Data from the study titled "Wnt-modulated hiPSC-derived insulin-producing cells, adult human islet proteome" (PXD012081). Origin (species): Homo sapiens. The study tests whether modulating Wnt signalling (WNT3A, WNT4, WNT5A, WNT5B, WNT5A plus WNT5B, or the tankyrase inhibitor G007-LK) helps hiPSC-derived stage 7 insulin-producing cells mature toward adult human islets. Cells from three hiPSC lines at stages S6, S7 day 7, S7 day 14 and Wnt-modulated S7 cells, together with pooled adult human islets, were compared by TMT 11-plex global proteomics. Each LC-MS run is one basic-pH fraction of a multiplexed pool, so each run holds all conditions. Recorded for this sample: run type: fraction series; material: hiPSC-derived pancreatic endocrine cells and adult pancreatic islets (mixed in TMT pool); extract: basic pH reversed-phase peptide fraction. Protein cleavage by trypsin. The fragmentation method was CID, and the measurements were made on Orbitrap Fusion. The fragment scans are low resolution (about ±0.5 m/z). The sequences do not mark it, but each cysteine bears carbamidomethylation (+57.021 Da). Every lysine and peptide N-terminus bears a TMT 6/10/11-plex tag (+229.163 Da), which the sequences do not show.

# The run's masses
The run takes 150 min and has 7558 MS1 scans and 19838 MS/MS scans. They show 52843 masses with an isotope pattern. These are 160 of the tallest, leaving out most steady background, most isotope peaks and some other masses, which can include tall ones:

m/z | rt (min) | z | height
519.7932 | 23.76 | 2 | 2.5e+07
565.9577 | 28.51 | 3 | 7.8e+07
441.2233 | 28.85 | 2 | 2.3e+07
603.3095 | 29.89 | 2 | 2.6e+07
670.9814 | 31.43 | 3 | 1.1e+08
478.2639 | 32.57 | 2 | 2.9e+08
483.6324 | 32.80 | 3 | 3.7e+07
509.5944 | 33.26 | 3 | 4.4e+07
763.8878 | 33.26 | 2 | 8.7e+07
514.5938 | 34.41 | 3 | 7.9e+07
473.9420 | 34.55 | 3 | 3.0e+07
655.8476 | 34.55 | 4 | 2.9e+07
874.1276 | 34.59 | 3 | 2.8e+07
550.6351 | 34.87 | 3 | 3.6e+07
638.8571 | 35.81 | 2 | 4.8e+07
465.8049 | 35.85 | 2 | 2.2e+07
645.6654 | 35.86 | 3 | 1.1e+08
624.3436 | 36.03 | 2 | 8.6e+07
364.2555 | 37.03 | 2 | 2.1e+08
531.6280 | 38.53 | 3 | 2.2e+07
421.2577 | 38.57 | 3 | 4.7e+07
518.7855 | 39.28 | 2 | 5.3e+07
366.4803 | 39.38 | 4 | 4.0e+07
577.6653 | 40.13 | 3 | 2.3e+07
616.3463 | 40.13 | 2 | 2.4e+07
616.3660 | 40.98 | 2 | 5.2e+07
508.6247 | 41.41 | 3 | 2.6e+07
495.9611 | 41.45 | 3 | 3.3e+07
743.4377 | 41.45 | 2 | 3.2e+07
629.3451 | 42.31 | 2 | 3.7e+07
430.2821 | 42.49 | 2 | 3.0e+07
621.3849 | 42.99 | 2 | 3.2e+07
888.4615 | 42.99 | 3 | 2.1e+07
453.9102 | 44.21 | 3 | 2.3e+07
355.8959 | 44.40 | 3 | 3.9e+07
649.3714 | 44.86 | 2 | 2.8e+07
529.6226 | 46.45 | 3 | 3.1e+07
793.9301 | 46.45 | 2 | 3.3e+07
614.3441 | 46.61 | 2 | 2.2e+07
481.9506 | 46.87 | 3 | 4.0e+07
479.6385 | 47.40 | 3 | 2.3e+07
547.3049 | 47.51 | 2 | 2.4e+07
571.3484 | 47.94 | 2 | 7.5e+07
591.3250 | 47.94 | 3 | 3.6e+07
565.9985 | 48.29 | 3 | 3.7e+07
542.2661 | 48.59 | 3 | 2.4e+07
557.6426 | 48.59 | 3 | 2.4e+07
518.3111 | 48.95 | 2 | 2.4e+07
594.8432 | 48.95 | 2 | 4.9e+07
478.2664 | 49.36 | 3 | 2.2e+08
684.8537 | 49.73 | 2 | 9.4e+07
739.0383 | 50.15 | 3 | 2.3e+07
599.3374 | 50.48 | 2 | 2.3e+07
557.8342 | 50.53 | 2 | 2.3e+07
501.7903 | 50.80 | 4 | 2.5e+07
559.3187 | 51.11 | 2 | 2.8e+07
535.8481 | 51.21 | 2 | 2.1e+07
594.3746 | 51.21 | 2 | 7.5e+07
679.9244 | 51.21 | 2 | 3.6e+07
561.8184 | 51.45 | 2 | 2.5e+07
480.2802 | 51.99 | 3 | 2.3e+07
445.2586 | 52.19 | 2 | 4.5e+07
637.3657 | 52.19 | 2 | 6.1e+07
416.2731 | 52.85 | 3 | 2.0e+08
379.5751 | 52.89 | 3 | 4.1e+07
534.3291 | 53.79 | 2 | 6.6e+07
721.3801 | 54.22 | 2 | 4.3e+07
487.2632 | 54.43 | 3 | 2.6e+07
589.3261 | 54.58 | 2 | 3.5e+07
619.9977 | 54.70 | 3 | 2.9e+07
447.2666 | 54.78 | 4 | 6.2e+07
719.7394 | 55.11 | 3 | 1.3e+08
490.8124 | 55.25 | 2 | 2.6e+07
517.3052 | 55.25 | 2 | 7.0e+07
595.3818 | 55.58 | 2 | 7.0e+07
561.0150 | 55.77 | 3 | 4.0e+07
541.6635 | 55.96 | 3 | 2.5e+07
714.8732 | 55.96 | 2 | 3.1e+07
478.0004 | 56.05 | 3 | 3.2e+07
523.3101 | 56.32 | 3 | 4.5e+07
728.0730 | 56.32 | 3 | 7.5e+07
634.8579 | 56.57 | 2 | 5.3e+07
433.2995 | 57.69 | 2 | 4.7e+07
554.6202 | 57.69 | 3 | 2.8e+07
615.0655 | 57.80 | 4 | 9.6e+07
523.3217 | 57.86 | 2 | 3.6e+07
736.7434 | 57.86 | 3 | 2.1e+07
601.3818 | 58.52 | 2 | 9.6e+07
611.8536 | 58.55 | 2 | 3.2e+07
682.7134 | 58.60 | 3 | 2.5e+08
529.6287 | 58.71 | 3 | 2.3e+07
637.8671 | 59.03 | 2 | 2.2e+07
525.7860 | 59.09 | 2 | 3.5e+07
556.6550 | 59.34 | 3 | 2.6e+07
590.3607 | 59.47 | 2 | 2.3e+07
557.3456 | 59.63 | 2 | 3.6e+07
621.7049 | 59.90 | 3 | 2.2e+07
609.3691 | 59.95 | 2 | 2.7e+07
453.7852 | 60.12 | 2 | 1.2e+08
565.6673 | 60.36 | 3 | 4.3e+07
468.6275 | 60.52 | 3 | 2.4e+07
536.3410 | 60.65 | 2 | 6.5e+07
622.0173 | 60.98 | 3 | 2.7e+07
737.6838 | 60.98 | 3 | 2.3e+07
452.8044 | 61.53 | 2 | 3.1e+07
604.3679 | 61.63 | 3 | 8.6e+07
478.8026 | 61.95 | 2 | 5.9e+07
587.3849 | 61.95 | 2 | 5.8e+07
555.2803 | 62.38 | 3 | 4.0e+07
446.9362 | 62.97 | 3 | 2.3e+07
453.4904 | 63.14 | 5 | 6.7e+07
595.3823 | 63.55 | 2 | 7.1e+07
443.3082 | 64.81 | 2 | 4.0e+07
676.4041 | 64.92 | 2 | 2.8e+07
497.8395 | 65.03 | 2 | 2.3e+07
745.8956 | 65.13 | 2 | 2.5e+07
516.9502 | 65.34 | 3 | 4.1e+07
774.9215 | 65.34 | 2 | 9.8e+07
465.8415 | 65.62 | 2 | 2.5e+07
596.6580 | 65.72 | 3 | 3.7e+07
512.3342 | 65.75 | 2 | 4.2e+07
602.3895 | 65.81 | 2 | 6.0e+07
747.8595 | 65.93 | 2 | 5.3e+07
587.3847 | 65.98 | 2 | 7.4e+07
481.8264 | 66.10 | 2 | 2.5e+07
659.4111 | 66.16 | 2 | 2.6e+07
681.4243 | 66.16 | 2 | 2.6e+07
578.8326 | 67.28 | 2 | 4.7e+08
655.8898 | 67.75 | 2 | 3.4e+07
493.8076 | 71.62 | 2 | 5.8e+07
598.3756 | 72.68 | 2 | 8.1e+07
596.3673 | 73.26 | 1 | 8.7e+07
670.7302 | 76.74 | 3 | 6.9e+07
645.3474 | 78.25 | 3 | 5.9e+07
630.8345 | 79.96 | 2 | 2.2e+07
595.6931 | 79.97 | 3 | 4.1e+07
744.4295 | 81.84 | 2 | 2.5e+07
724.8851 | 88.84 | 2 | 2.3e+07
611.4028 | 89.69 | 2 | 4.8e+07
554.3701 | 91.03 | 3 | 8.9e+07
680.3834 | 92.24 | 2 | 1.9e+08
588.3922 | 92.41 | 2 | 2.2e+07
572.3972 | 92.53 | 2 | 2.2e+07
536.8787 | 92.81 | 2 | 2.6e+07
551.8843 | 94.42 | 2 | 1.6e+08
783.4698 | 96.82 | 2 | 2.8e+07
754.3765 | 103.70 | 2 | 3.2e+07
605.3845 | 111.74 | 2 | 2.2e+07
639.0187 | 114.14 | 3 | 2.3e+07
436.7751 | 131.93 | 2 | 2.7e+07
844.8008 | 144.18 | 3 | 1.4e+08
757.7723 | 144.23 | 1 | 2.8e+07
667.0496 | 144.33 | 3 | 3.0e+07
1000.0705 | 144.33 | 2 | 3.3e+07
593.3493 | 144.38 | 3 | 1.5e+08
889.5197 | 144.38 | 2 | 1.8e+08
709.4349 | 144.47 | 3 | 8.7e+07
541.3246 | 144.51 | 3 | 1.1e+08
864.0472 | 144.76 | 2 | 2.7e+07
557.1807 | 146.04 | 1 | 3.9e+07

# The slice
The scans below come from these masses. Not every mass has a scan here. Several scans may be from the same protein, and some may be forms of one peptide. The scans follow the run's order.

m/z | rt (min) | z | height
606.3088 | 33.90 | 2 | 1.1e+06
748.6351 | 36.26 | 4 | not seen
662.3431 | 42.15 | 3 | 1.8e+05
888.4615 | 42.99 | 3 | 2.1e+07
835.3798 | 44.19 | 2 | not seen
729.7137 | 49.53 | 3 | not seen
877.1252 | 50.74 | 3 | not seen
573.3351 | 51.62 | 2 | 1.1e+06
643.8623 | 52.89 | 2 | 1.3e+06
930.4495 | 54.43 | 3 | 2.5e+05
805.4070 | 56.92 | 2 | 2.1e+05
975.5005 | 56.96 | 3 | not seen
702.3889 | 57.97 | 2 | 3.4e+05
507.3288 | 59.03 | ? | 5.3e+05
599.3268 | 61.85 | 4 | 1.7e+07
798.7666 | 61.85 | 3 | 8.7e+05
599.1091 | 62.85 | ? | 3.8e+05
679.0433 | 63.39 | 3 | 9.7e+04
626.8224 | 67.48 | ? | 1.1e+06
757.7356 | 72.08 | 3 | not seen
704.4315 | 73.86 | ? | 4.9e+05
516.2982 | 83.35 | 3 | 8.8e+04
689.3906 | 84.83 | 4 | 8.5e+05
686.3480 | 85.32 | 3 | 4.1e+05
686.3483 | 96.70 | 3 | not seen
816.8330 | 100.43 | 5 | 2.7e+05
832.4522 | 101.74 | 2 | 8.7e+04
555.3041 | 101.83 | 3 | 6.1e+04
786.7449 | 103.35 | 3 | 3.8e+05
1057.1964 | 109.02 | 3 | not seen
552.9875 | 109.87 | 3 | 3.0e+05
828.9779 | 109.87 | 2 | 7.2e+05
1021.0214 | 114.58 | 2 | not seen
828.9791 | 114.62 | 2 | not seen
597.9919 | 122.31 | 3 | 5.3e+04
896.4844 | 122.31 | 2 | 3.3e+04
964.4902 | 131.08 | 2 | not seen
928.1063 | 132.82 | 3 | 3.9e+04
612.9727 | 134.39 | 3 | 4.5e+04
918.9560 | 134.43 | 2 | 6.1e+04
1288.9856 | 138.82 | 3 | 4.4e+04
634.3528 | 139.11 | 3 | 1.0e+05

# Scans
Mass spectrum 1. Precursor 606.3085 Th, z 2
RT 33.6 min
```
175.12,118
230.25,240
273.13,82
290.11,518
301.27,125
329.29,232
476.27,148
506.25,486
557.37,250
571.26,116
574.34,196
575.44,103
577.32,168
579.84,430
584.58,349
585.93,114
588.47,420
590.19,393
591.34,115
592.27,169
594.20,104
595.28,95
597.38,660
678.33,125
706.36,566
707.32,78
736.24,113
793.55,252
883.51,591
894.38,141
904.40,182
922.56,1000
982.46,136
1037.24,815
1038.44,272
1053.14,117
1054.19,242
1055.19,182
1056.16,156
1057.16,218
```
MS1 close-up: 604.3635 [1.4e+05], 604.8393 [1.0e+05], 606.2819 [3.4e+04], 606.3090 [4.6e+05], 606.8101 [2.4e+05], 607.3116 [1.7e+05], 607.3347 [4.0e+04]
Peaks accounted for:
175.12: y1 +R
290.11: y2 +D
506.25: y4 +SE
736.24: y6 +TE
883.51: y7 +F
329.29: b1 +V
476.27: b2 +F
577.32: b3 +T
706.36: b4 +E
793.55: b5 +S
922.56: b6 +E
273.13: y2-NH3
904.40: b6-H2O
301.27: a1
597.38: prec-H2O 2+
707.32: b4 13C
Call: VFTESEDR (0.99)

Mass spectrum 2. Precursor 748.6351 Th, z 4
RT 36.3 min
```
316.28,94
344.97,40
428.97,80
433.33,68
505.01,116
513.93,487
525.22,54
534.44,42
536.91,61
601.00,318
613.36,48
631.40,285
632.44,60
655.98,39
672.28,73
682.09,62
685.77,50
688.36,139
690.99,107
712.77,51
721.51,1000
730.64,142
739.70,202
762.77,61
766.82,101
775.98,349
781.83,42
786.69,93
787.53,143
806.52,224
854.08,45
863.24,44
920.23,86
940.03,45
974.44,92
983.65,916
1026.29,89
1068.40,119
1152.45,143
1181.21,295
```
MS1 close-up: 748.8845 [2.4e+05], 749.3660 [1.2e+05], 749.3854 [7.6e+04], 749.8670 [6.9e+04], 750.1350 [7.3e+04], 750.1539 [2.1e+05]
Peaks accounted for:
433.33: y2 +GK
534.44: y3 +T
631.40: y4 +P
316.28: y4 2+
688.36: y5 +G
344.97: y5 2+
428.97: y7 2+ +PA
1026.29: y9 +P[+15.9949]G
513.93: y9 2+
690.99: y13 2+
775.98: y15 2+ +P[+15.9949]G
536.91: b9 2+
601.00: b11 2+ +GA
685.77: b13 2+ +P[+15.9949]G
721.51: b14 2+ +A
806.52: b16 2+ +P[+15.9949]G
940.03: b19 2+ +PP[+15.9949]G
983.65: b20 2+ +S
1068.40: b22 2+ +P[+15.9949]G
1181.21: b25 2+ +PAG
613.36: y4-H2O
766.82: y15-H2O 2+
974.44: b20-H2O 2+
1152.45: b24 2+ or y11-H2O
632.44: y4 13C
Call: GDRGETGAVGAP[+15.9949]GAP[+15.9949]GPP[+15.9949]GSP[+15.9949]GPAGPTGK (0.35)

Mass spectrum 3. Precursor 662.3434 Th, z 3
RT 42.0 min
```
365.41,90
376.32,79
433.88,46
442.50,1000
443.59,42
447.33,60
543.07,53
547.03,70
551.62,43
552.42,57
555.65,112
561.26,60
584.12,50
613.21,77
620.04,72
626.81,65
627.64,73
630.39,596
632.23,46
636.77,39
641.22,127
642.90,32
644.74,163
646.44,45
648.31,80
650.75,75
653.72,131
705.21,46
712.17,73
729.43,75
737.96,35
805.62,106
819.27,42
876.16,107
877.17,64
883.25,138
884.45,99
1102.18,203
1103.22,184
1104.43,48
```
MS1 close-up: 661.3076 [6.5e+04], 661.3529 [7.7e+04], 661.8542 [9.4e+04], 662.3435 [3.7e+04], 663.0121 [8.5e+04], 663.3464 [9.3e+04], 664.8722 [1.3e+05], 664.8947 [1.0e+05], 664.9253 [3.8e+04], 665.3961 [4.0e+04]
Peaks accounted for:
376.32: y1 +K
447.33: y2 +A
561.26: y3 +N
729.43: y5 +PA
365.41: y5 2+
883.25: y7 +PG
442.50: y7 2+
555.65: y9 2+ +PE
641.22: y12 2+ +GGG
819.27: b7
876.16: b8 +G
1102.18: b10 +PE
551.62: b10 2+
805.62: b16 2+
877.17: b8 13C
Call: SAMGEGGGPEPGPANAK (0.99)

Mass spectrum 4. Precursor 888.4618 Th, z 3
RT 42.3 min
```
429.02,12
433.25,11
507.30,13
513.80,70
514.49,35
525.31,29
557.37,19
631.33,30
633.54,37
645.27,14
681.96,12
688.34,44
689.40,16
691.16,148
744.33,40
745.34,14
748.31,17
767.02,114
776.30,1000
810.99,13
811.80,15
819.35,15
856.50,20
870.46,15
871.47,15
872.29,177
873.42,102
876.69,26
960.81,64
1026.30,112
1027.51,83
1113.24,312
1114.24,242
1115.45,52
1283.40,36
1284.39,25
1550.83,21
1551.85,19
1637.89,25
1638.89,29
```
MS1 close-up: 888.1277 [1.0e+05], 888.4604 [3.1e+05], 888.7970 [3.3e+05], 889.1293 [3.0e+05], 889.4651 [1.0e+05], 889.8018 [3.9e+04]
Peaks accounted for:
433.25: y2 +GK
631.33: y4 +PT
688.34: y5 +G
856.50: y7 +PA
1026.30: y9 +P[+15.9949]G
513.80: y9 2+
960.81: y20 2+
645.27: b5
744.33: b6 +V
872.29: b8 +GA
1637.89: b17
691.16: y13 2+ or b14 2+
767.02: b16-H2O 2+ or y15-H2O 2+
776.30: y15 2+ or b16 2+
1113.24: y10 or b11
689.40: y5 13C
745.34: b6 13C
873.42: b8 13C
1638.89: b17 13C
Call: GETGAVGAP[+15.9949]GAP[+15.9949]GPP[+15.9949]GSP[+15.9949]GPAGPTGK (0.35)

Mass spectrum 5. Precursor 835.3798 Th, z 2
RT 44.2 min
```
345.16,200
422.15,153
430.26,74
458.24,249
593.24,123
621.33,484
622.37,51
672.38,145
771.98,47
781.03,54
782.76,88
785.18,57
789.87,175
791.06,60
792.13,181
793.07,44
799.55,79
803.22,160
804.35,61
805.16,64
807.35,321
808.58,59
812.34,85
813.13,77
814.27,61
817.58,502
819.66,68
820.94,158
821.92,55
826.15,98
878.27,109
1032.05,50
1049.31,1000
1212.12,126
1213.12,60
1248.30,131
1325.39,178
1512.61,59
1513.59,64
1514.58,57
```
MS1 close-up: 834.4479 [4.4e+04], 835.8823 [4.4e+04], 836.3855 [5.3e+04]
Peaks accounted for:
422.15: y3 +CSR
792.13: y7
1049.31: y9 +PC
1212.12: y10 +Y
1325.39: y11 +L
345.16: b1 +D
458.24: b2 +L
621.33: b3 +Y
878.27: b5 +PC
1248.30: b9
430.26: a2
593.24: a3
826.15: prec-H2O 2+
622.37: b3 13C
793.07: y7 13C
1213.12: y10 13C
Call: DLYPCPGTDCSR (0.99)

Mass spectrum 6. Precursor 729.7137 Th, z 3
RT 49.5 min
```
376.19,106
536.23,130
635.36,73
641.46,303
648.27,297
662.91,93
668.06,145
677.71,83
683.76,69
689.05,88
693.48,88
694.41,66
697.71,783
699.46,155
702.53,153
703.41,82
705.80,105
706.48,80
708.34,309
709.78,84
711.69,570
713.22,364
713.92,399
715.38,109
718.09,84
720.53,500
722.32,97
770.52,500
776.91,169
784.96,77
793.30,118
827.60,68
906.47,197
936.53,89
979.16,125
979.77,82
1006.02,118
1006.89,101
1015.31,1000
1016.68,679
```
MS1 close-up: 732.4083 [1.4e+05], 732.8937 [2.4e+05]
Peaks accounted for:
376.19: y1 +K
536.23: y2 +C
635.36: y3 +V
722.32: y4 +S
793.30: y5 +A
641.46: y7 2+ +MK
705.80: y8 2+ +E
770.52: y9 2+ +E
648.27: b4
697.71: b8 2+
776.91: b10 2+ +AS
906.47: b12 2+ +VC
Call: SSEDEEMKASVCK (0.99)

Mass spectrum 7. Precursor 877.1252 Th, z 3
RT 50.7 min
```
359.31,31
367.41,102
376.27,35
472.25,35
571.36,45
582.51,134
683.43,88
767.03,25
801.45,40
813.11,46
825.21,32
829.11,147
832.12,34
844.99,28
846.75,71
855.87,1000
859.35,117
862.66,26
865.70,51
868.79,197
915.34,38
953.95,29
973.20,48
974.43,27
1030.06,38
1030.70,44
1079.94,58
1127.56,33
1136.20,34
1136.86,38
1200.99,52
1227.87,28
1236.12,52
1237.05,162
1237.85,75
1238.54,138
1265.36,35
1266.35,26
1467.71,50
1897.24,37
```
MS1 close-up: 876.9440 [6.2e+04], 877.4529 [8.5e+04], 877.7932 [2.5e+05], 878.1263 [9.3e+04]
Peaks accounted for:
376.27: y1 +K
829.11: y11 2+
915.34: y13 2+ +GD
1079.94: y16 2+ +SLE
472.25: b2 +NQ
801.45: b5 +SLE
767.03: b10 2+
953.95: b14 2+
1127.56: b17 2+ +MSE
359.31: y1-NH3
Call: NQSLEGDTTKGTSEMSEK (0.90)

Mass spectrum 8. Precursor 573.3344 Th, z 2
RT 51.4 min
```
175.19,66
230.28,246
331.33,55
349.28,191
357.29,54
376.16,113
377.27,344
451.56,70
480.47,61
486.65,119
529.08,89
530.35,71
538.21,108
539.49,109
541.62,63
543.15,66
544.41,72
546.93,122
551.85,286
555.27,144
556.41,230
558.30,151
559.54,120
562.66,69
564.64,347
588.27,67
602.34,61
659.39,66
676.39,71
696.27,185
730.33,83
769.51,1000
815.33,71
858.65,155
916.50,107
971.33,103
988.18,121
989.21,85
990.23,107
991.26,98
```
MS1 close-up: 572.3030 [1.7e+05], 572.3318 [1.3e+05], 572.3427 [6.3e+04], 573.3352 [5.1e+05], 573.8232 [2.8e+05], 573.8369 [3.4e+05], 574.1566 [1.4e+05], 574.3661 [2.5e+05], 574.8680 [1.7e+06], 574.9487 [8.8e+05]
Peaks accounted for:
175.19: y1 +R
544.41: y5
769.51: y7 +PQ
377.27: b1 +F
602.34: b3 +PQ
659.39: b4 +G
730.33: b5 +A
858.65: b6 +Q
971.33: b7 +L
349.28: a1
564.64: prec-H2O 2+
Call: FPQGAQLR (0.98)

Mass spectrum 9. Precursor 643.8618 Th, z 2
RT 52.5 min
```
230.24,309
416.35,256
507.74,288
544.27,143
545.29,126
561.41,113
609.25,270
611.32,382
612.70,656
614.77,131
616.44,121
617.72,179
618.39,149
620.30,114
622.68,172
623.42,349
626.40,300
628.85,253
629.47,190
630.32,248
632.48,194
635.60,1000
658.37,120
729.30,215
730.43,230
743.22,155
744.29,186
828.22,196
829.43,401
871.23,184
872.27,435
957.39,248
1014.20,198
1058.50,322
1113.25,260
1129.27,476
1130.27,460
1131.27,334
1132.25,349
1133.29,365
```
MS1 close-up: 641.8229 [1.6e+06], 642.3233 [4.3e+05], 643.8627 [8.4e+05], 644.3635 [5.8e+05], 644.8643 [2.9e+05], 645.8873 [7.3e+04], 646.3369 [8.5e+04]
Peaks accounted for:
230.24: y4 2+
629.47: y6 +AV
743.22: y7 +N
871.23: y8 +Q
416.35: b1 +W
544.27: b2 +Q
658.37: b3 +N
729.30: b4 +A
828.22: b5 +V
630.32: a3
635.60: prec-NH3 2+
Call: WQNAVQGVR (0.99)

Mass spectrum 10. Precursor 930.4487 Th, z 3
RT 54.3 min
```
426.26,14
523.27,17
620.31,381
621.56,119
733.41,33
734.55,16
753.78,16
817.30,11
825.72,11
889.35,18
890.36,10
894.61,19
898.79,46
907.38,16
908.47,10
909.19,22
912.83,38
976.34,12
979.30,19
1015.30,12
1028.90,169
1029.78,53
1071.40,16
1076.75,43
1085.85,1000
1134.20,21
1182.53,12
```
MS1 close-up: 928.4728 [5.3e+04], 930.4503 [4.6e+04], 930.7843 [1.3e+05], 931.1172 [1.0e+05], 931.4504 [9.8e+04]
Peaks accounted for:
620.31: y6
733.41: y7 +I
1028.90: b18 2+
1085.85: b19 2+ +I
1134.20: b20 2+ +P
1076.75: b19-H2O 2+
734.55: y7 13C
Call: HAASYSSDSENQGSYSGVIPPPPGR (0.90)

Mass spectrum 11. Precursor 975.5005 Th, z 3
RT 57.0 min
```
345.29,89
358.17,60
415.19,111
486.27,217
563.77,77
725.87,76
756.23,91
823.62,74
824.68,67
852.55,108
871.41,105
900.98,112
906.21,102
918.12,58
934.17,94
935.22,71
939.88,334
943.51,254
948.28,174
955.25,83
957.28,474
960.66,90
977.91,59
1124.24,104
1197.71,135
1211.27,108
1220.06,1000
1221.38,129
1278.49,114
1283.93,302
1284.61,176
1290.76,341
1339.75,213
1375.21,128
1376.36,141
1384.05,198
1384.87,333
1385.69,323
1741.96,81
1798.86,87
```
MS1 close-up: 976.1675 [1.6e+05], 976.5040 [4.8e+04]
Peaks accounted for:
345.29: y3 +P[+15.9949]GR
756.23: y8
1124.24: y12
1221.38: y13 +P
1278.49: y14 +G
1741.96: y19
871.41: y19 2+
1798.86: y20 +G
1220.06: y27 2+
1283.93: y29 2+ +GA
358.17: b1 +Q
415.19: b2 +G
486.27: b3 +A
563.77: b10 2+
725.87: b14 2+
823.62: b16 2+ +PV
852.55: b17 2+ +G
900.98: b18 2+ +P
1197.71: b25 2+
1290.76: b27 2+ +GE
1211.27: y27-H2O 2+ or y27-NH3 2+
Call: QGAPGASGDRGPP[+15.9949]GPVGPPGLTGPAGEP[+15.9949]GR (0.35)

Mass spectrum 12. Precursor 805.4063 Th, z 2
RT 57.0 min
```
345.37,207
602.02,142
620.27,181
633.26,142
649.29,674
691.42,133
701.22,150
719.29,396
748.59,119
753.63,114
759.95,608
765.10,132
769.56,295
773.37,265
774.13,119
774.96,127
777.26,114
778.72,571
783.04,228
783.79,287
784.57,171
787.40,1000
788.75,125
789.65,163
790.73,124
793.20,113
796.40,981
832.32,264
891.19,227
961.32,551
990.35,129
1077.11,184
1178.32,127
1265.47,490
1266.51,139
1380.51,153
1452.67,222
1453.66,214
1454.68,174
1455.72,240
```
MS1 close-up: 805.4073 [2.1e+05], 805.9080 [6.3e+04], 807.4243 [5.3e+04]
Peaks accounted for:
649.29: y6
891.19: y8 +LE
990.35: y9 +V
1178.32: y11 +TS
1265.47: y12 +S
633.26: y12 2+
620.27: b4
719.29: b5 +V
832.32: b6 +L
961.32: b7 +E
602.02: b4-H2O
701.22: b5-H2O
691.42: a5
345.37: y3 or b1
796.40: prec-H2O 2+
1266.51: y12 13C
Call: DSTSVLESCGLGR (0.99)

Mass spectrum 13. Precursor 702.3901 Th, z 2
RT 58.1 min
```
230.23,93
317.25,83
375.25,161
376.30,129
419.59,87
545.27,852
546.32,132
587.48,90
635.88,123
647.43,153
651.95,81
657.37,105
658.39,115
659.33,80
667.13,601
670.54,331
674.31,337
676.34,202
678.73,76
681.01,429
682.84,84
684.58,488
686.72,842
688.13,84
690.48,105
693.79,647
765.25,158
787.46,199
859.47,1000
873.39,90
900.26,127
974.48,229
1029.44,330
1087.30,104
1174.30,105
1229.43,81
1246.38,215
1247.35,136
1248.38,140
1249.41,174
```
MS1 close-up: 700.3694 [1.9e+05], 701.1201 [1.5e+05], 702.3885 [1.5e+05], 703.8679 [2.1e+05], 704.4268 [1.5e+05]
Peaks accounted for:
375.25: y3 +SIR
859.47: y7
974.48: y8 +N[+0.9840]
317.25: b1 +S
545.27: b3 +LN[+0.9840]
659.33: b4 +N
787.46: b5 +Q
1029.44: b7 +IE
693.79: prec-H2O 2+
546.32: b3 13C
Call: SLN[+0.9840]NQIESIR (0.99)

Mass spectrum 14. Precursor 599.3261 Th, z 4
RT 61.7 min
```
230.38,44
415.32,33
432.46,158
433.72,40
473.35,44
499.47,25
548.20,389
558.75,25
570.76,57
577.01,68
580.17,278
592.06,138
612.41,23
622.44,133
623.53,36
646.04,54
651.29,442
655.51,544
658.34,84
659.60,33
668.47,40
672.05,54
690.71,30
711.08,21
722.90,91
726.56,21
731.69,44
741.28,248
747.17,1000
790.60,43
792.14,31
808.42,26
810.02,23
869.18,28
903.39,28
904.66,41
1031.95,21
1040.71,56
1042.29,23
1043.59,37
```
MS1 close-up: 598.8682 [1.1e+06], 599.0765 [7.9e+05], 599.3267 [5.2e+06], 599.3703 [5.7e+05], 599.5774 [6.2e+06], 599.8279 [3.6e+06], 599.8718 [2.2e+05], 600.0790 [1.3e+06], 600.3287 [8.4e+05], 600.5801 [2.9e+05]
Peaks accounted for:
432.46: y3 +PCR
658.34: y5 +PE
651.29: y8 2+ +VWK
592.06: y10 3+ +KD
622.44: b3 +YND
548.20: b5 2+ +KD
690.71: b7 2+ +VW
869.18: b8 2+ +K
655.51: b10 3+ +PE
415.32: y3-NH3
623.53: b3 13C
Call: YNDKDVWKPEPCR (0.90)

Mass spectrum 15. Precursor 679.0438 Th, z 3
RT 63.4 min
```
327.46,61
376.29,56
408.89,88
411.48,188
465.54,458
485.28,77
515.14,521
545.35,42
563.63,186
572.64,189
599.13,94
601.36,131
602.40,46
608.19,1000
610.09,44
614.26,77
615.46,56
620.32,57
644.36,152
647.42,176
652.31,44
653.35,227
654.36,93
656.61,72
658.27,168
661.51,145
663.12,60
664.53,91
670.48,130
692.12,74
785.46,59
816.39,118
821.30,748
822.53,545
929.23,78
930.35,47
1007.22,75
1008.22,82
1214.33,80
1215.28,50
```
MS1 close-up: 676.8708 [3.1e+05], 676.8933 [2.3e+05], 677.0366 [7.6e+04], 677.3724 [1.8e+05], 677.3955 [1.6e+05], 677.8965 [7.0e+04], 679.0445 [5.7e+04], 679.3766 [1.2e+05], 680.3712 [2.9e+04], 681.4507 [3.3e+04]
Peaks accounted for:
485.28: y5
653.35: y7 +PA
327.46: y7 2+
821.30: y9 +PA
411.48: y9 2+
601.36: b4
816.39: b7 +SAG
408.89: b7 2+
465.54: b8 2+ +L
515.14: b9 2+ +V
572.64: b10 2+ +D
608.19: b11 2+ +A
656.61: b12 2+ +P
692.12: b13 2+ +A
670.48: b5-H2O
647.42: b12-H2O 2+
602.40: b4 13C
654.36: y7 13C
Call: QTAASAGLVDAPAPAPAAAR (0.90)

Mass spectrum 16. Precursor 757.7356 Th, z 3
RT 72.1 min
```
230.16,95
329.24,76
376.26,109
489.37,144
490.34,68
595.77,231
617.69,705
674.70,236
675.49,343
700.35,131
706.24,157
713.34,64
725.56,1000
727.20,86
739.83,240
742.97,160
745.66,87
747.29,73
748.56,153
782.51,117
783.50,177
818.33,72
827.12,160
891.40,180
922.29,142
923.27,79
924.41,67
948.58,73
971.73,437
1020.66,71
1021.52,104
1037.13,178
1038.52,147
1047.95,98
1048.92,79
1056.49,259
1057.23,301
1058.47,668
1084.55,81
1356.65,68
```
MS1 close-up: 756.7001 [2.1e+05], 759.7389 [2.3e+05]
Peaks accounted for:
376.26: y1 +K
489.37: y2 +I
747.29: y4 +EE
818.33: y5 +A
617.69: y9 2+
739.83: y11 2+ +ED
971.73: y15 2+
329.24: b1 +V
706.24: b4 +FTE
922.29: b6 +SE
1037.13: b7 +D
727.20: b11 2+
827.12: b13 2+ +AE
891.40: b14 2+ +E
923.27: b6 13C
Call: VFTESEDRTASAEEIK with an M+1 precursor (0.99)

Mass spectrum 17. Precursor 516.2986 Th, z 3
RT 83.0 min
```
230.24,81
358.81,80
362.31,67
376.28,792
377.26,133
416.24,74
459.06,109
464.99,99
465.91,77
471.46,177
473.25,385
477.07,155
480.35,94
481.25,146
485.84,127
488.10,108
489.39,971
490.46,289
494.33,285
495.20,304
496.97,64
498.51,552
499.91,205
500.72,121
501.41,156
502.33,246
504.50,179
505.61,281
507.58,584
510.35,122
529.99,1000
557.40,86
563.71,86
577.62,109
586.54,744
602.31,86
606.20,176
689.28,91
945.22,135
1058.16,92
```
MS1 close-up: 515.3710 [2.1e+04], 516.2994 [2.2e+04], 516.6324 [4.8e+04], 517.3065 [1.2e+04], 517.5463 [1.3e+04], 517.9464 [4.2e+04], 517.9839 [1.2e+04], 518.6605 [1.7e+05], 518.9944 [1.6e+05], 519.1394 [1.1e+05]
Peaks accounted for:
376.28: y1 +K
489.39: y2 +L
358.81: y4 2+ +NL
416.24: b5 2+
529.99: b7 2+ +NL
586.54: b8 2+ +L
473.25: b2 or b6 2+
602.31: y3 or y8 2+
510.35: prec-H2O 3+
377.26: y1 13C
490.46: y2 13C
Call: N[+0.9840]QQTENLLK (0.60); or NQ[+0.9840]QTENLLK (0.20); or NQQ[+0.9840]TENLLK (0.15)
The fragments leave the site open.

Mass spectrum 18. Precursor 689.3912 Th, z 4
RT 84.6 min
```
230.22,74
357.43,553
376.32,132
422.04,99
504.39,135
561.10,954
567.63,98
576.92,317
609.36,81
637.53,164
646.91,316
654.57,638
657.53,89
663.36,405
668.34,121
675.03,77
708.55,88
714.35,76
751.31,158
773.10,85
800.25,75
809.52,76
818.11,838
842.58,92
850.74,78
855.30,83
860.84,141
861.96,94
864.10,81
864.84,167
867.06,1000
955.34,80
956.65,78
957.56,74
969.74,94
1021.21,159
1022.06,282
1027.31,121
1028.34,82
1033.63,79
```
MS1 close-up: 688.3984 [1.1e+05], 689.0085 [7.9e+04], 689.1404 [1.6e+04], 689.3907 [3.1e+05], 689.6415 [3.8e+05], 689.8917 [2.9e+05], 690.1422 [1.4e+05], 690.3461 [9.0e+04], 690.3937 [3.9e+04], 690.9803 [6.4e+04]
Peaks accounted for:
376.32: y1 +K
504.39: y2 +Q
818.11: y10 2+
357.43: b4 2+
842.58: b5 +E
422.04: b5 2+
561.10: b7 2+ +YD
864.84: b10 2+ +YSK
576.92: b10 3+
609.36: b11 3+ +P
969.74: b12 2+ +I
646.91: b12 3+
1033.63: b13 2+ +Q
708.55: b14 3+ +G
751.31: b15 3+ +Q
Call: VRIDEYDYSKPIQGQQK (0.99)

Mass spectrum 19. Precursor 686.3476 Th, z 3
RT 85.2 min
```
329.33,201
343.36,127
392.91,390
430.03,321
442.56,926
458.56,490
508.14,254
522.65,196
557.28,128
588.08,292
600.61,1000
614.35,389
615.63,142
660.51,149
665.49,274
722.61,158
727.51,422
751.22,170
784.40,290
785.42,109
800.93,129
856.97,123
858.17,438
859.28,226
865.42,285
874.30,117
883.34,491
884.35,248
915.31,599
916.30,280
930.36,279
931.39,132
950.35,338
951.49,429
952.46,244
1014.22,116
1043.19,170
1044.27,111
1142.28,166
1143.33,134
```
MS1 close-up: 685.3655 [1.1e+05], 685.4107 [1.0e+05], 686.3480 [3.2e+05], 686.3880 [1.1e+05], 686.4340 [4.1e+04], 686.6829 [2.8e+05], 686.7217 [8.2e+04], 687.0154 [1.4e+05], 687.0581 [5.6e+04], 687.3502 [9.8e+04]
Peaks accounted for:
329.33: y3 +GPR
557.28: y5 +PM
858.17: y8 +PM[+15.9949]G
915.31: y9 +G
458.56: y9 2+
522.65: y10 2+ +Q
588.08: y11 2+ +M
727.51: b6
784.40: b7 +G
392.91: b7 2+
883.34: b8 +V
508.14: b9 2+ +M
600.61: b11 2+ +QG
751.22: b14 2+ +PM[+15.9949]G
614.35: y6 or b5
722.61: b13 2+ or y14 2+
865.42: b8-H2O or b16 2+
785.42: b7 13C
859.28: y8 13C
884.35: b8 13C
916.30: y9 13C
Call: AGGAQLGVMQGPM[+15.9949]GPMGPR (0.95)

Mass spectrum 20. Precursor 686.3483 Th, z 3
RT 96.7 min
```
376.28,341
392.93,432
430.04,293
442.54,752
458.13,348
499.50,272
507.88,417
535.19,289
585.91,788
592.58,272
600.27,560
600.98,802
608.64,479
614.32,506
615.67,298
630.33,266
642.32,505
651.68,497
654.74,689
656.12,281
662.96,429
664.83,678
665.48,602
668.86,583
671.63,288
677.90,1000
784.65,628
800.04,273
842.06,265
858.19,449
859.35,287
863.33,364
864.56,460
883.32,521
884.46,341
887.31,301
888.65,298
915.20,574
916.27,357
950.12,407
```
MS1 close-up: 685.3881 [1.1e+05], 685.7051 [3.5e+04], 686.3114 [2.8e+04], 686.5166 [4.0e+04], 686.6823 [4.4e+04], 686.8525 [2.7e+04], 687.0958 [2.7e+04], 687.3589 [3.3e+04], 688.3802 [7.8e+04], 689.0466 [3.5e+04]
Same precursor as scan 19, but 11 min later. A modification may sit on another residue here, which would move the fragments between the two sites. The peaks in common include scan 19's b8, b9 2+, b11 2+, y8 and y9.
Peaks accounted for:
630.33: y6
858.19: y8 +PM
430.04: y8 2+
915.20: y9 +G
665.48: y13 2+
614.32: b5
883.32: b8 +LGV
507.88: b9 2+ +M
600.27: b11 2+ +QG
458.13: y9 2+ or y4-H2O
859.35: y8 13C
884.46: b8 13C
916.27: y9 13C
Call: AGGAQLGVMQGPMGPM[+15.9949]GPR (0.75); or AGGAQLGVMQGPM[+15.9949]GPMGPR (0.15)
The fragments leave the site open.

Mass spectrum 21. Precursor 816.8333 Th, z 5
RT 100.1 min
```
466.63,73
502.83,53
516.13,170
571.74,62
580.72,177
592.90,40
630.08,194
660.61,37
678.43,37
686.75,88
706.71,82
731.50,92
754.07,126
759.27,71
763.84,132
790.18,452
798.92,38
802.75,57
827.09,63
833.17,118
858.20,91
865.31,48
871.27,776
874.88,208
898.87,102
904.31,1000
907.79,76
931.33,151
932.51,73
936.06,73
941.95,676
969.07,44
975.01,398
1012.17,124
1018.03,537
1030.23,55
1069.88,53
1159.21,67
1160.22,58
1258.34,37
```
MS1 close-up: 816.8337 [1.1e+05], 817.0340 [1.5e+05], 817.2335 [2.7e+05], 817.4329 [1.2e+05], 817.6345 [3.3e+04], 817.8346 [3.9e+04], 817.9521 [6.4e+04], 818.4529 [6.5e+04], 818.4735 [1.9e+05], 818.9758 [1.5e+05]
Peaks accounted for:
660.61: y7 2+
790.18: y14 3+
833.17: y15 3+ +E
871.27: y16 3+ +N
904.31: y17 3+ +V
941.95: y18 3+ +L
975.01: y19 3+ +V
1018.03: y20 3+ +E
1069.88: y22 3+ +GV
931.33: b8
630.08: b11 2+ +VEV
932.51: b8 13C
Call: NETGGGEGVEVLVNEPYEKDGEKGQYTHK (0.90)

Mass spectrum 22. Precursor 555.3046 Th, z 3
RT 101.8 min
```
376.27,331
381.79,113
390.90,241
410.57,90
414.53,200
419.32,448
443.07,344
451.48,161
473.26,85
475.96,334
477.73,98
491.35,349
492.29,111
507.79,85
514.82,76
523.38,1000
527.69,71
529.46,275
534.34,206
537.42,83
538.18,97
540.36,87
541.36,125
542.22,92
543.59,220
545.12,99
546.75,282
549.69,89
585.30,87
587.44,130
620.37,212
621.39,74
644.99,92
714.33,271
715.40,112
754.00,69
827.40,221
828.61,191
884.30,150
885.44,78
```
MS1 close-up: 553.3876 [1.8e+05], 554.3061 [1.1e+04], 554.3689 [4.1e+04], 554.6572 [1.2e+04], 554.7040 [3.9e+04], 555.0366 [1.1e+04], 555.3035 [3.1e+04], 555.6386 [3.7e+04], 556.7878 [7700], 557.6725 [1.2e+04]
Peaks accounted for:
376.27: y1 +K
491.35: y2 +D
620.37: y3 +E
419.32: y5 2+ +GC
475.96: y6 2+ +I
540.36: y7 2+ +E
585.30: b3 +ELI
714.33: b4 +E
827.40: b5 +I
414.53: b5 2+
884.30: b6 +G
443.07: b6 2+
587.44: b8 2+ +CE
473.26: y2-H2O
492.29: y2 13C
621.39: y3 13C
715.40: b4 13C
885.44: b6 13C
Call: ELIEIGCEDK (0.99)

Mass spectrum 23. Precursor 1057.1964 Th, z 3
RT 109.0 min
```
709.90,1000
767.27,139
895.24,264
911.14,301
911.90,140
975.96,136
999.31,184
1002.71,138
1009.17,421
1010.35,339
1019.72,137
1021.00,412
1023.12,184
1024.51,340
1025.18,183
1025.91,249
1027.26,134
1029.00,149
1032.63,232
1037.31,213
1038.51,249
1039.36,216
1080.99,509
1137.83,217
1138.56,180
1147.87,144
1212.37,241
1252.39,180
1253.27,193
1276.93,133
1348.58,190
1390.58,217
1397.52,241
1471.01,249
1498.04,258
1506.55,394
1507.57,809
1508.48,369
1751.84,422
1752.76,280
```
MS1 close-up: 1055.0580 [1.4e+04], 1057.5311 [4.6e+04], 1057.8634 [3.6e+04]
Peaks accounted for:
709.90: y8 2+
767.27: y9 2+ +D
911.14: y11 2+ +CQ
975.96: y12 2+ +E
1032.63: y13 2+ +L
1080.99: y14 2+ +P
1137.83: y15 2+ +N
1253.27: y17 2+ +TE
1390.58: y19 2+ +FQ
895.24: b5
1009.17: b6 +N
1348.58: b9 +PLE
1751.84: b12 +CQD
1147.87: b15 2+ +KGE
1212.37: b16 2+ +E
1276.93: b17 2+ +E
1397.52: b19 2+ +LQ
1010.35: b6 13C
1752.76: b12 13C
Call: CFQTENPLECQDKGEEELQK (0.99)

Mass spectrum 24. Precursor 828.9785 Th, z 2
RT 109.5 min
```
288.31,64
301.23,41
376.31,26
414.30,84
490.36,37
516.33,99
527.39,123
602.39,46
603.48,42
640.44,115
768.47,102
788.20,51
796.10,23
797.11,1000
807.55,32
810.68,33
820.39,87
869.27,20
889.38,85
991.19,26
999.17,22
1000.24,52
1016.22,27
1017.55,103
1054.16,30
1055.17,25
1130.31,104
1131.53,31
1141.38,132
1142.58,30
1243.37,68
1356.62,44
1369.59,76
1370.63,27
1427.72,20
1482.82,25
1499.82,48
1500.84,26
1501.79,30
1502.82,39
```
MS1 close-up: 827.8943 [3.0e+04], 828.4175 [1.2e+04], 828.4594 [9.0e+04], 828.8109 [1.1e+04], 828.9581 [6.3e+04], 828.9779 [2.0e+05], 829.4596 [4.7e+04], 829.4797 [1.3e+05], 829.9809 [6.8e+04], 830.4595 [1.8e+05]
Peaks accounted for:
288.31: y2 +IR
516.33: y4 +VE
889.38: y8
1017.55: y9 +Q
1130.31: y10 +I
1356.62: y12 +LL
301.23: b1 +A
414.30: b2 +L
527.39: b3 +L
640.44: b4 +I
768.47: b5 +Q
1141.38: b9
1369.59: b11 +VE
1482.82: b12 +I
807.55: b6-H2O
1142.58: b9 13C
1370.63: b11 13C
Call: ALLIQGSNDVEIR (0.99)

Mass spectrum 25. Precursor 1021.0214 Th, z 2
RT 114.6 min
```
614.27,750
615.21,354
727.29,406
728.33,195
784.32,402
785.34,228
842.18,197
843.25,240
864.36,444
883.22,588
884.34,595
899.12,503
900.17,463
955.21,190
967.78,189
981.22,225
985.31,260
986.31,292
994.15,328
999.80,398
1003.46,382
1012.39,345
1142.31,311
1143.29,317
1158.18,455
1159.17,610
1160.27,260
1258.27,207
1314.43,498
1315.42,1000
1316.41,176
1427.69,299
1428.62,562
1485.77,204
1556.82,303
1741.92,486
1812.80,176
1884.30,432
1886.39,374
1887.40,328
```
Against scan 19, this peptide measures about 15.99 Da lighter. Shared peaks include that scan's b6, b7 and b8. Moved by the same mass: that scan's y8 to 842.18, y9 to 899.12.
Peaks accounted for:
842.18: y8
899.12: y9 +G
1158.18: y11 +MQ
1314.43: y13 +GV
727.29: b6
784.32: b7 +G
883.22: b8 +V
1142.31: b10 +MQ
986.31: a9
614.27: b5 or y6
1427.69: b13 or y14
728.33: b6 13C
785.34: b7 13C
Call: AGGAQLGVMQGPMGPMGPR (0.90)

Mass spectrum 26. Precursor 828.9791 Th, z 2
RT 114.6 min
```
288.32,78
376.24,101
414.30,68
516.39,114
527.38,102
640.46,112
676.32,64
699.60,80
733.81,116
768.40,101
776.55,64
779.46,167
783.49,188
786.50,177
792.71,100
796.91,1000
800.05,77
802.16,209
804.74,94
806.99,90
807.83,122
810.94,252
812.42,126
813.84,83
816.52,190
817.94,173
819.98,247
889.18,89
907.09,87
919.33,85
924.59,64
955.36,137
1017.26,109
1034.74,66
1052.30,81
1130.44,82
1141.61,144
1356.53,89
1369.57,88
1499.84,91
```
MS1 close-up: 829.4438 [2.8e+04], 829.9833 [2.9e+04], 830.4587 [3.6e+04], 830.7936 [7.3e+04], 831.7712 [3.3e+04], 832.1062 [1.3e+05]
The same precursor as scan 24, but 5 min later. The peaks in common include scan 24's b9, b11, y2, y4, y8, y9, y10 and y12.
Peaks accounted for:
288.32: y2 +IR
516.39: y4 +VE
889.18: y8
1017.26: y9 +Q
1130.44: y10 +I
1356.53: y12 +LL
414.30: b2 +AL
527.38: b3 +L
640.46: b4 +I
768.40: b5 +Q
1141.61: b9
1369.57: b11 +VE
819.98: prec-H2O 2+
Call: ALLIQGSNDVEIR (0.99)

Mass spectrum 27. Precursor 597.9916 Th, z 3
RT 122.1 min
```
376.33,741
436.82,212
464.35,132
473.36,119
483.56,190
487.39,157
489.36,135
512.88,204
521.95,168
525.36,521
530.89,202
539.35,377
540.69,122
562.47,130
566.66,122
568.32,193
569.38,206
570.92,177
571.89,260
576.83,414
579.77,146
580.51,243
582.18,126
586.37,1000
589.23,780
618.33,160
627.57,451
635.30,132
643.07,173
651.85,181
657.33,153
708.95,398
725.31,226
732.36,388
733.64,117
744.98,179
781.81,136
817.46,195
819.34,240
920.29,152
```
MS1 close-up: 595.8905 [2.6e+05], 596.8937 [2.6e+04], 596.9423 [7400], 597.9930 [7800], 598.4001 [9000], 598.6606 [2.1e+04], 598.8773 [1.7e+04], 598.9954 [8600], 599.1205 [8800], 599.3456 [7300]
Peaks accounted for:
376.33: y1 +K
539.35: y2 +Y
436.82: y5 2+ +M[+15.9949]EG
487.39: y6 2+ +T
530.89: y7 2+ +S
732.36: b4
819.34: b5 +S
920.29: b6 +T
627.57: b9 2+ +M[+15.9949]EG
708.95: b10 2+ +Y
525.36: b7-H2O 2+
725.31: y4 or y10 2+
Call: IEFISTM[+15.9949]EGYK (0.99)

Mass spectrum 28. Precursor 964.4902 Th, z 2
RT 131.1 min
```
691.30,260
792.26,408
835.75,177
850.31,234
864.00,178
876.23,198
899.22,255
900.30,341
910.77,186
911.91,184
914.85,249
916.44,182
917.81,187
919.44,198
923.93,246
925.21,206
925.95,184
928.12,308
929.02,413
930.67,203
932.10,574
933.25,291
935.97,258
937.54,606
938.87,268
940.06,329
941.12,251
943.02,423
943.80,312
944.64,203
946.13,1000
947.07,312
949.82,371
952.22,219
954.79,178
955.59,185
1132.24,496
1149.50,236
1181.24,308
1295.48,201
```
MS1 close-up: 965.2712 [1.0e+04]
Peaks accounted for:
850.31: y5
1181.24: y8 +SML
691.30: y10 2+ +SL
1149.50: b9
955.59: prec-H2O 2+
Call: MDASLSMLANCEK (0.90)

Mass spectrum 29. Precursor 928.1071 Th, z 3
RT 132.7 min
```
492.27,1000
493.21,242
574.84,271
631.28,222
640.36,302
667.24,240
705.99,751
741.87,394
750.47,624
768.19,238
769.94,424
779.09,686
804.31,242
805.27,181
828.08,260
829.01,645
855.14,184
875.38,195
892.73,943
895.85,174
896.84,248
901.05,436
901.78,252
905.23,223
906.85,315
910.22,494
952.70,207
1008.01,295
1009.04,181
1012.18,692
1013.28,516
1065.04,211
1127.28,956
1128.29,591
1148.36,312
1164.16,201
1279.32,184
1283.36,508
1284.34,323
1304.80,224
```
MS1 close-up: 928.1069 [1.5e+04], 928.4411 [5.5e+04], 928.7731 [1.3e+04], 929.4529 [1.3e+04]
Peaks accounted for:
667.24: y6
768.19: y7 +T
1012.18: y9 +PF
1127.28: y10 +D
1283.36: y12 +GV
492.27: b2 +YV
804.31: b6
750.47: b13 2+
779.09: b14 2+ +G
828.08: b15 2+ +V
1008.01: b18 2+ +DPF
1304.80: b24 2+
1279.32: b11-H2O
769.94: b14-H2O 2+
493.21: b2 13C
1013.28: y9 13C
1128.29: y10 13C
1284.34: y12 13C
Call: YVPGSASM[+15.9949]GTTMAGVDPFTGNSAYR (0.55); or YVPGSASMGTTM[+15.9949]AGVDPFTGNSAYR (0.35)
The fragments leave the site open.

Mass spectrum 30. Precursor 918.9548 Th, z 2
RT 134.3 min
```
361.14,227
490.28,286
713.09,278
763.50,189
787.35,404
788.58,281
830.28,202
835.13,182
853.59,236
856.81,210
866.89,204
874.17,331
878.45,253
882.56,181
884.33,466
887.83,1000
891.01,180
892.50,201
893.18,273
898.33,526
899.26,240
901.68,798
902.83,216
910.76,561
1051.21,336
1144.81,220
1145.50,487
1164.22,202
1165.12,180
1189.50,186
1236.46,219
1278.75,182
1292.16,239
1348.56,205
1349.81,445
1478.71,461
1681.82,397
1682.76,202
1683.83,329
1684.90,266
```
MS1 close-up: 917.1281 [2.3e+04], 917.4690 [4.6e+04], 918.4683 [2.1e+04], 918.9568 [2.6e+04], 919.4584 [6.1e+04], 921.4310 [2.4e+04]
Peaks accounted for:
787.35: y7
1189.50: y10 +CLE
1145.50: b8-H2O
361.14: y3 or b1
490.28: y4 or b2
910.76: prec-NH3 2+
Call: MEASCLELALEGER (0.90)

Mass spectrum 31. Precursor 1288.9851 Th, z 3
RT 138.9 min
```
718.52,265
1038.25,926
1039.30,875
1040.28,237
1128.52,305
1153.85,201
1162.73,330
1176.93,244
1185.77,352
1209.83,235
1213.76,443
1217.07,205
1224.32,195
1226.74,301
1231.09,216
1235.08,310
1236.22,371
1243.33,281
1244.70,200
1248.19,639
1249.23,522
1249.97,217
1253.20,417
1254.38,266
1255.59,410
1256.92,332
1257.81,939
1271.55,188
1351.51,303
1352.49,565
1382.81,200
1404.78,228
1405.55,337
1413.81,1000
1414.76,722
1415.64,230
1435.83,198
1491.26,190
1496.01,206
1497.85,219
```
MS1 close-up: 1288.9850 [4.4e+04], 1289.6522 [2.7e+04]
Peaks accounted for:
1038.25: y9
1351.51: y12 +PSE
1435.83: b8
718.52: b8 2+
1128.52: b15 2+
1213.76: b17 2+ +LG
1256.92: b18 2+ +S
1413.81: b21 2+ +PSE
Call: TYEQIKVDENENCSSLGSPSEPPQTLDLVR with an M+1 precursor (0.60)

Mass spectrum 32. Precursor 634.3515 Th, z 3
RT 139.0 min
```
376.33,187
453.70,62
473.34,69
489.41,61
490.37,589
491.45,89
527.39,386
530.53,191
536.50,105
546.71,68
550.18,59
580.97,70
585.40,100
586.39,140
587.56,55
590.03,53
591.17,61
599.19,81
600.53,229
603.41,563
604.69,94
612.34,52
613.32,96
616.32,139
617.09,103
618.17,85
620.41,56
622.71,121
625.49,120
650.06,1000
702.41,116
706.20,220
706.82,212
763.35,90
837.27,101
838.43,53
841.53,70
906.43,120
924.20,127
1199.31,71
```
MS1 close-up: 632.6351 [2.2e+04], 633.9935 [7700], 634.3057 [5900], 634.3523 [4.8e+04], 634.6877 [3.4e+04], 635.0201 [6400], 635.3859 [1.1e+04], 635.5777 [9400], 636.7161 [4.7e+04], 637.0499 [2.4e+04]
Peaks accounted for:
376.33: y1 +K
490.37: y2 +N
603.41: y3 +I
702.41: y4 +V
489.41: y6 2+ +FQ
837.27: b5
924.20: b6 +S
536.50: b7 2+ +F
1199.31: b8 +Q
600.53: b8 2+
650.06: b9 2+ +V
706.20: b10 2+ +I
763.35: b11 2+ +N
473.34: y2-NH3
585.40: y3-H2O
586.39: y3-NH3
906.43: b6-H2O
453.70: b6-H2O 2+
527.39: b7-H2O 2+
591.17: b8-H2O 2+
491.45: y2 13C
587.56: y3-NH3 13C
838.43: b5 13C
Call: LDDTYSFQVINK (0.99)

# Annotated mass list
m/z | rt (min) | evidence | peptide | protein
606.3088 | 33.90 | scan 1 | VFTESEDR | PLAA
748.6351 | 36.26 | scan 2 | GDRGETGAVGAP[+15.9949]GAP[+15.9949]GPP[+15.9949]GSP[+15.9949]GPAGPTGK (only a guess) | COL2A1, if the peptide is right
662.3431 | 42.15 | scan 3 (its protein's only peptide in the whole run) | SAMGEGGGPEPGPANAK | APBB1 (rests on one peptide)
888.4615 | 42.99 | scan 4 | GETGAVGAP[+15.9949]GAP[+15.9949]GPP[+15.9949]GSP[+15.9949]GPAGPTGK (only a guess) | COL2A1, if the peptide is right
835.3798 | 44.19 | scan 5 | DLYPCPGTDCSR | RLF
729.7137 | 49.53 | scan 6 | SSEDEEMKASVCK | RLF
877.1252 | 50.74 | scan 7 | NQSLEGDTTKGTSEMSEK | MLH1
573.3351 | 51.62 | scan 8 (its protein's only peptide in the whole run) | FPQGAQLR | NLRP2 (or a close relative) (rests on one peptide)
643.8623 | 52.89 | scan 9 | WQNAVQGVR | SYNE2
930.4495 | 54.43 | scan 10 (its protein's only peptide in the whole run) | HAASYSSDSENQGSYSGVIPPPPGR | REPS1 (rests on one peptide)
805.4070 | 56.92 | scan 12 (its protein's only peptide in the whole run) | DSTSVLESCGLGR | SRCAP (rests on one peptide)
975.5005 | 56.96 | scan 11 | QGAPGASGDRGPP[+15.9949]GPVGPPGLTGPAGEP[+15.9949]GR (only a guess) | COL2A1, if the peptide is right
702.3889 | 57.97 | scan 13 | SLN[+0.9840]NQIESIR | COL2A1
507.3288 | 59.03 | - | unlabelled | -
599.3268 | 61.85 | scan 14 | YNDKDVWKPEPCR | COL2A1
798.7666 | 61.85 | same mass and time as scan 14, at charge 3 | YNDKDVWKPEPCR | COL2A1
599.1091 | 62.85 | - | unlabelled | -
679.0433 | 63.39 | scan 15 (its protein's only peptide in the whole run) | QTAASAGLVDAPAPAPAAAR | SYN2 (rests on one peptide)
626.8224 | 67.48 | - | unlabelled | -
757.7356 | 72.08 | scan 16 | VFTESEDRTASAEEIK with an M+1 precursor | PLAA
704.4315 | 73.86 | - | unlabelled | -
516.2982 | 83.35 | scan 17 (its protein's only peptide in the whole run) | N[+0.9840]QQTENLLK (site uncertain) | FAM83B (rests on one peptide)
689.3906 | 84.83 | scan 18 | VRIDEYDYSKPIQGQQK | SDHA
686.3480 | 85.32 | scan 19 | AGGAQLGVMQGPM[+15.9949]GPMGPR | COL2A1
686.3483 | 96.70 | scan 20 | AGGAQLGVMQGPMGPM[+15.9949]GPR (site uncertain) | COL2A1
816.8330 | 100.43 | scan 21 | NETGGGEGVEVLVNEPYEKDGEKGQYTHK | PITPNA
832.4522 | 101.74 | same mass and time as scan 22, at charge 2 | ELIEIGCEDK | MLH1
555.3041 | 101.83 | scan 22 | ELIEIGCEDK | MLH1
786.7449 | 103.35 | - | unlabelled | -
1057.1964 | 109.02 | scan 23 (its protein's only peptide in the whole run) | CFQTENPLECQDKGEEELQK | AFP (rests on one peptide)
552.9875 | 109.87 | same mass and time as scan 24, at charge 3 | ALLIQGSNDVEIR | COL2A1
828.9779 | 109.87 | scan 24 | ALLIQGSNDVEIR | COL2A1
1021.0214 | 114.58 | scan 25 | AGGAQLGVMQGPMGPMGPR | COL2A1
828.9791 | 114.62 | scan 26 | ALLIQGSNDVEIR | COL2A1
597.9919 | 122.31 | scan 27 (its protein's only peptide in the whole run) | IEFISTM[+15.9949]EGYK | GGH (rests on one peptide)
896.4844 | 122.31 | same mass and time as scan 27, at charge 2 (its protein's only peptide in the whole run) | IEFISTM[+15.9949]EGYK | GGH (rests on one peptide)
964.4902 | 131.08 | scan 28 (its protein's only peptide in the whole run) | MDASLSMLANCEK | DNAL1 (rests on one peptide)
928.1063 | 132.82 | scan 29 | YVPGSASM[+15.9949]GTTMAGVDPFTGNSAYR (site uncertain) | PLAA
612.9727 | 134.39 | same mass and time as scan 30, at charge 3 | MEASCLELALEGER | GPSM1 (or a close relative)
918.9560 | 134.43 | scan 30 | MEASCLELALEGER | GPSM1 (or a close relative)
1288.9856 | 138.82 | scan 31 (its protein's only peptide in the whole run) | TYEQIKVDENENCSSLGSPSEPPQTLDLVR with an M+1 precursor (uncertain) | RPRD1A, if the peptide is right (rests on one peptide)
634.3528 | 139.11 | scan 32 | LDDTYSFQVINK | HEATR1

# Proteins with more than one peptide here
- Scans 1, 16 and 29: 3 peptides of Phospholipase A-2-activating protein (PLAA, Q9Y263). These scans cover residues 296-311 and 500-524 of its 795 residues.
- Scans 5 and 6: 2 peptides of Zinc finger protein Rlf (RLF, Q13129). These scans cover residues 384-396 and 669-680 of its 1914 residues.
- Scans 7 and 22: 2 peptides of DNA mismatch repair protein Mlh1 (MLH1, P40692). These scans cover residues 227-236 and 444-461 of its 756 residues.
- Scans 13, 14, 19, 20, 24, 25 and 26: 4 peptides of Collagen alpha-1(II) chain (COL2A1, P02458). These scans cover residues 41-53, 191-209, 1261-1270 and 1410-1422 of its 1487 residues. Scans 2, 4 and 11 may belong here too.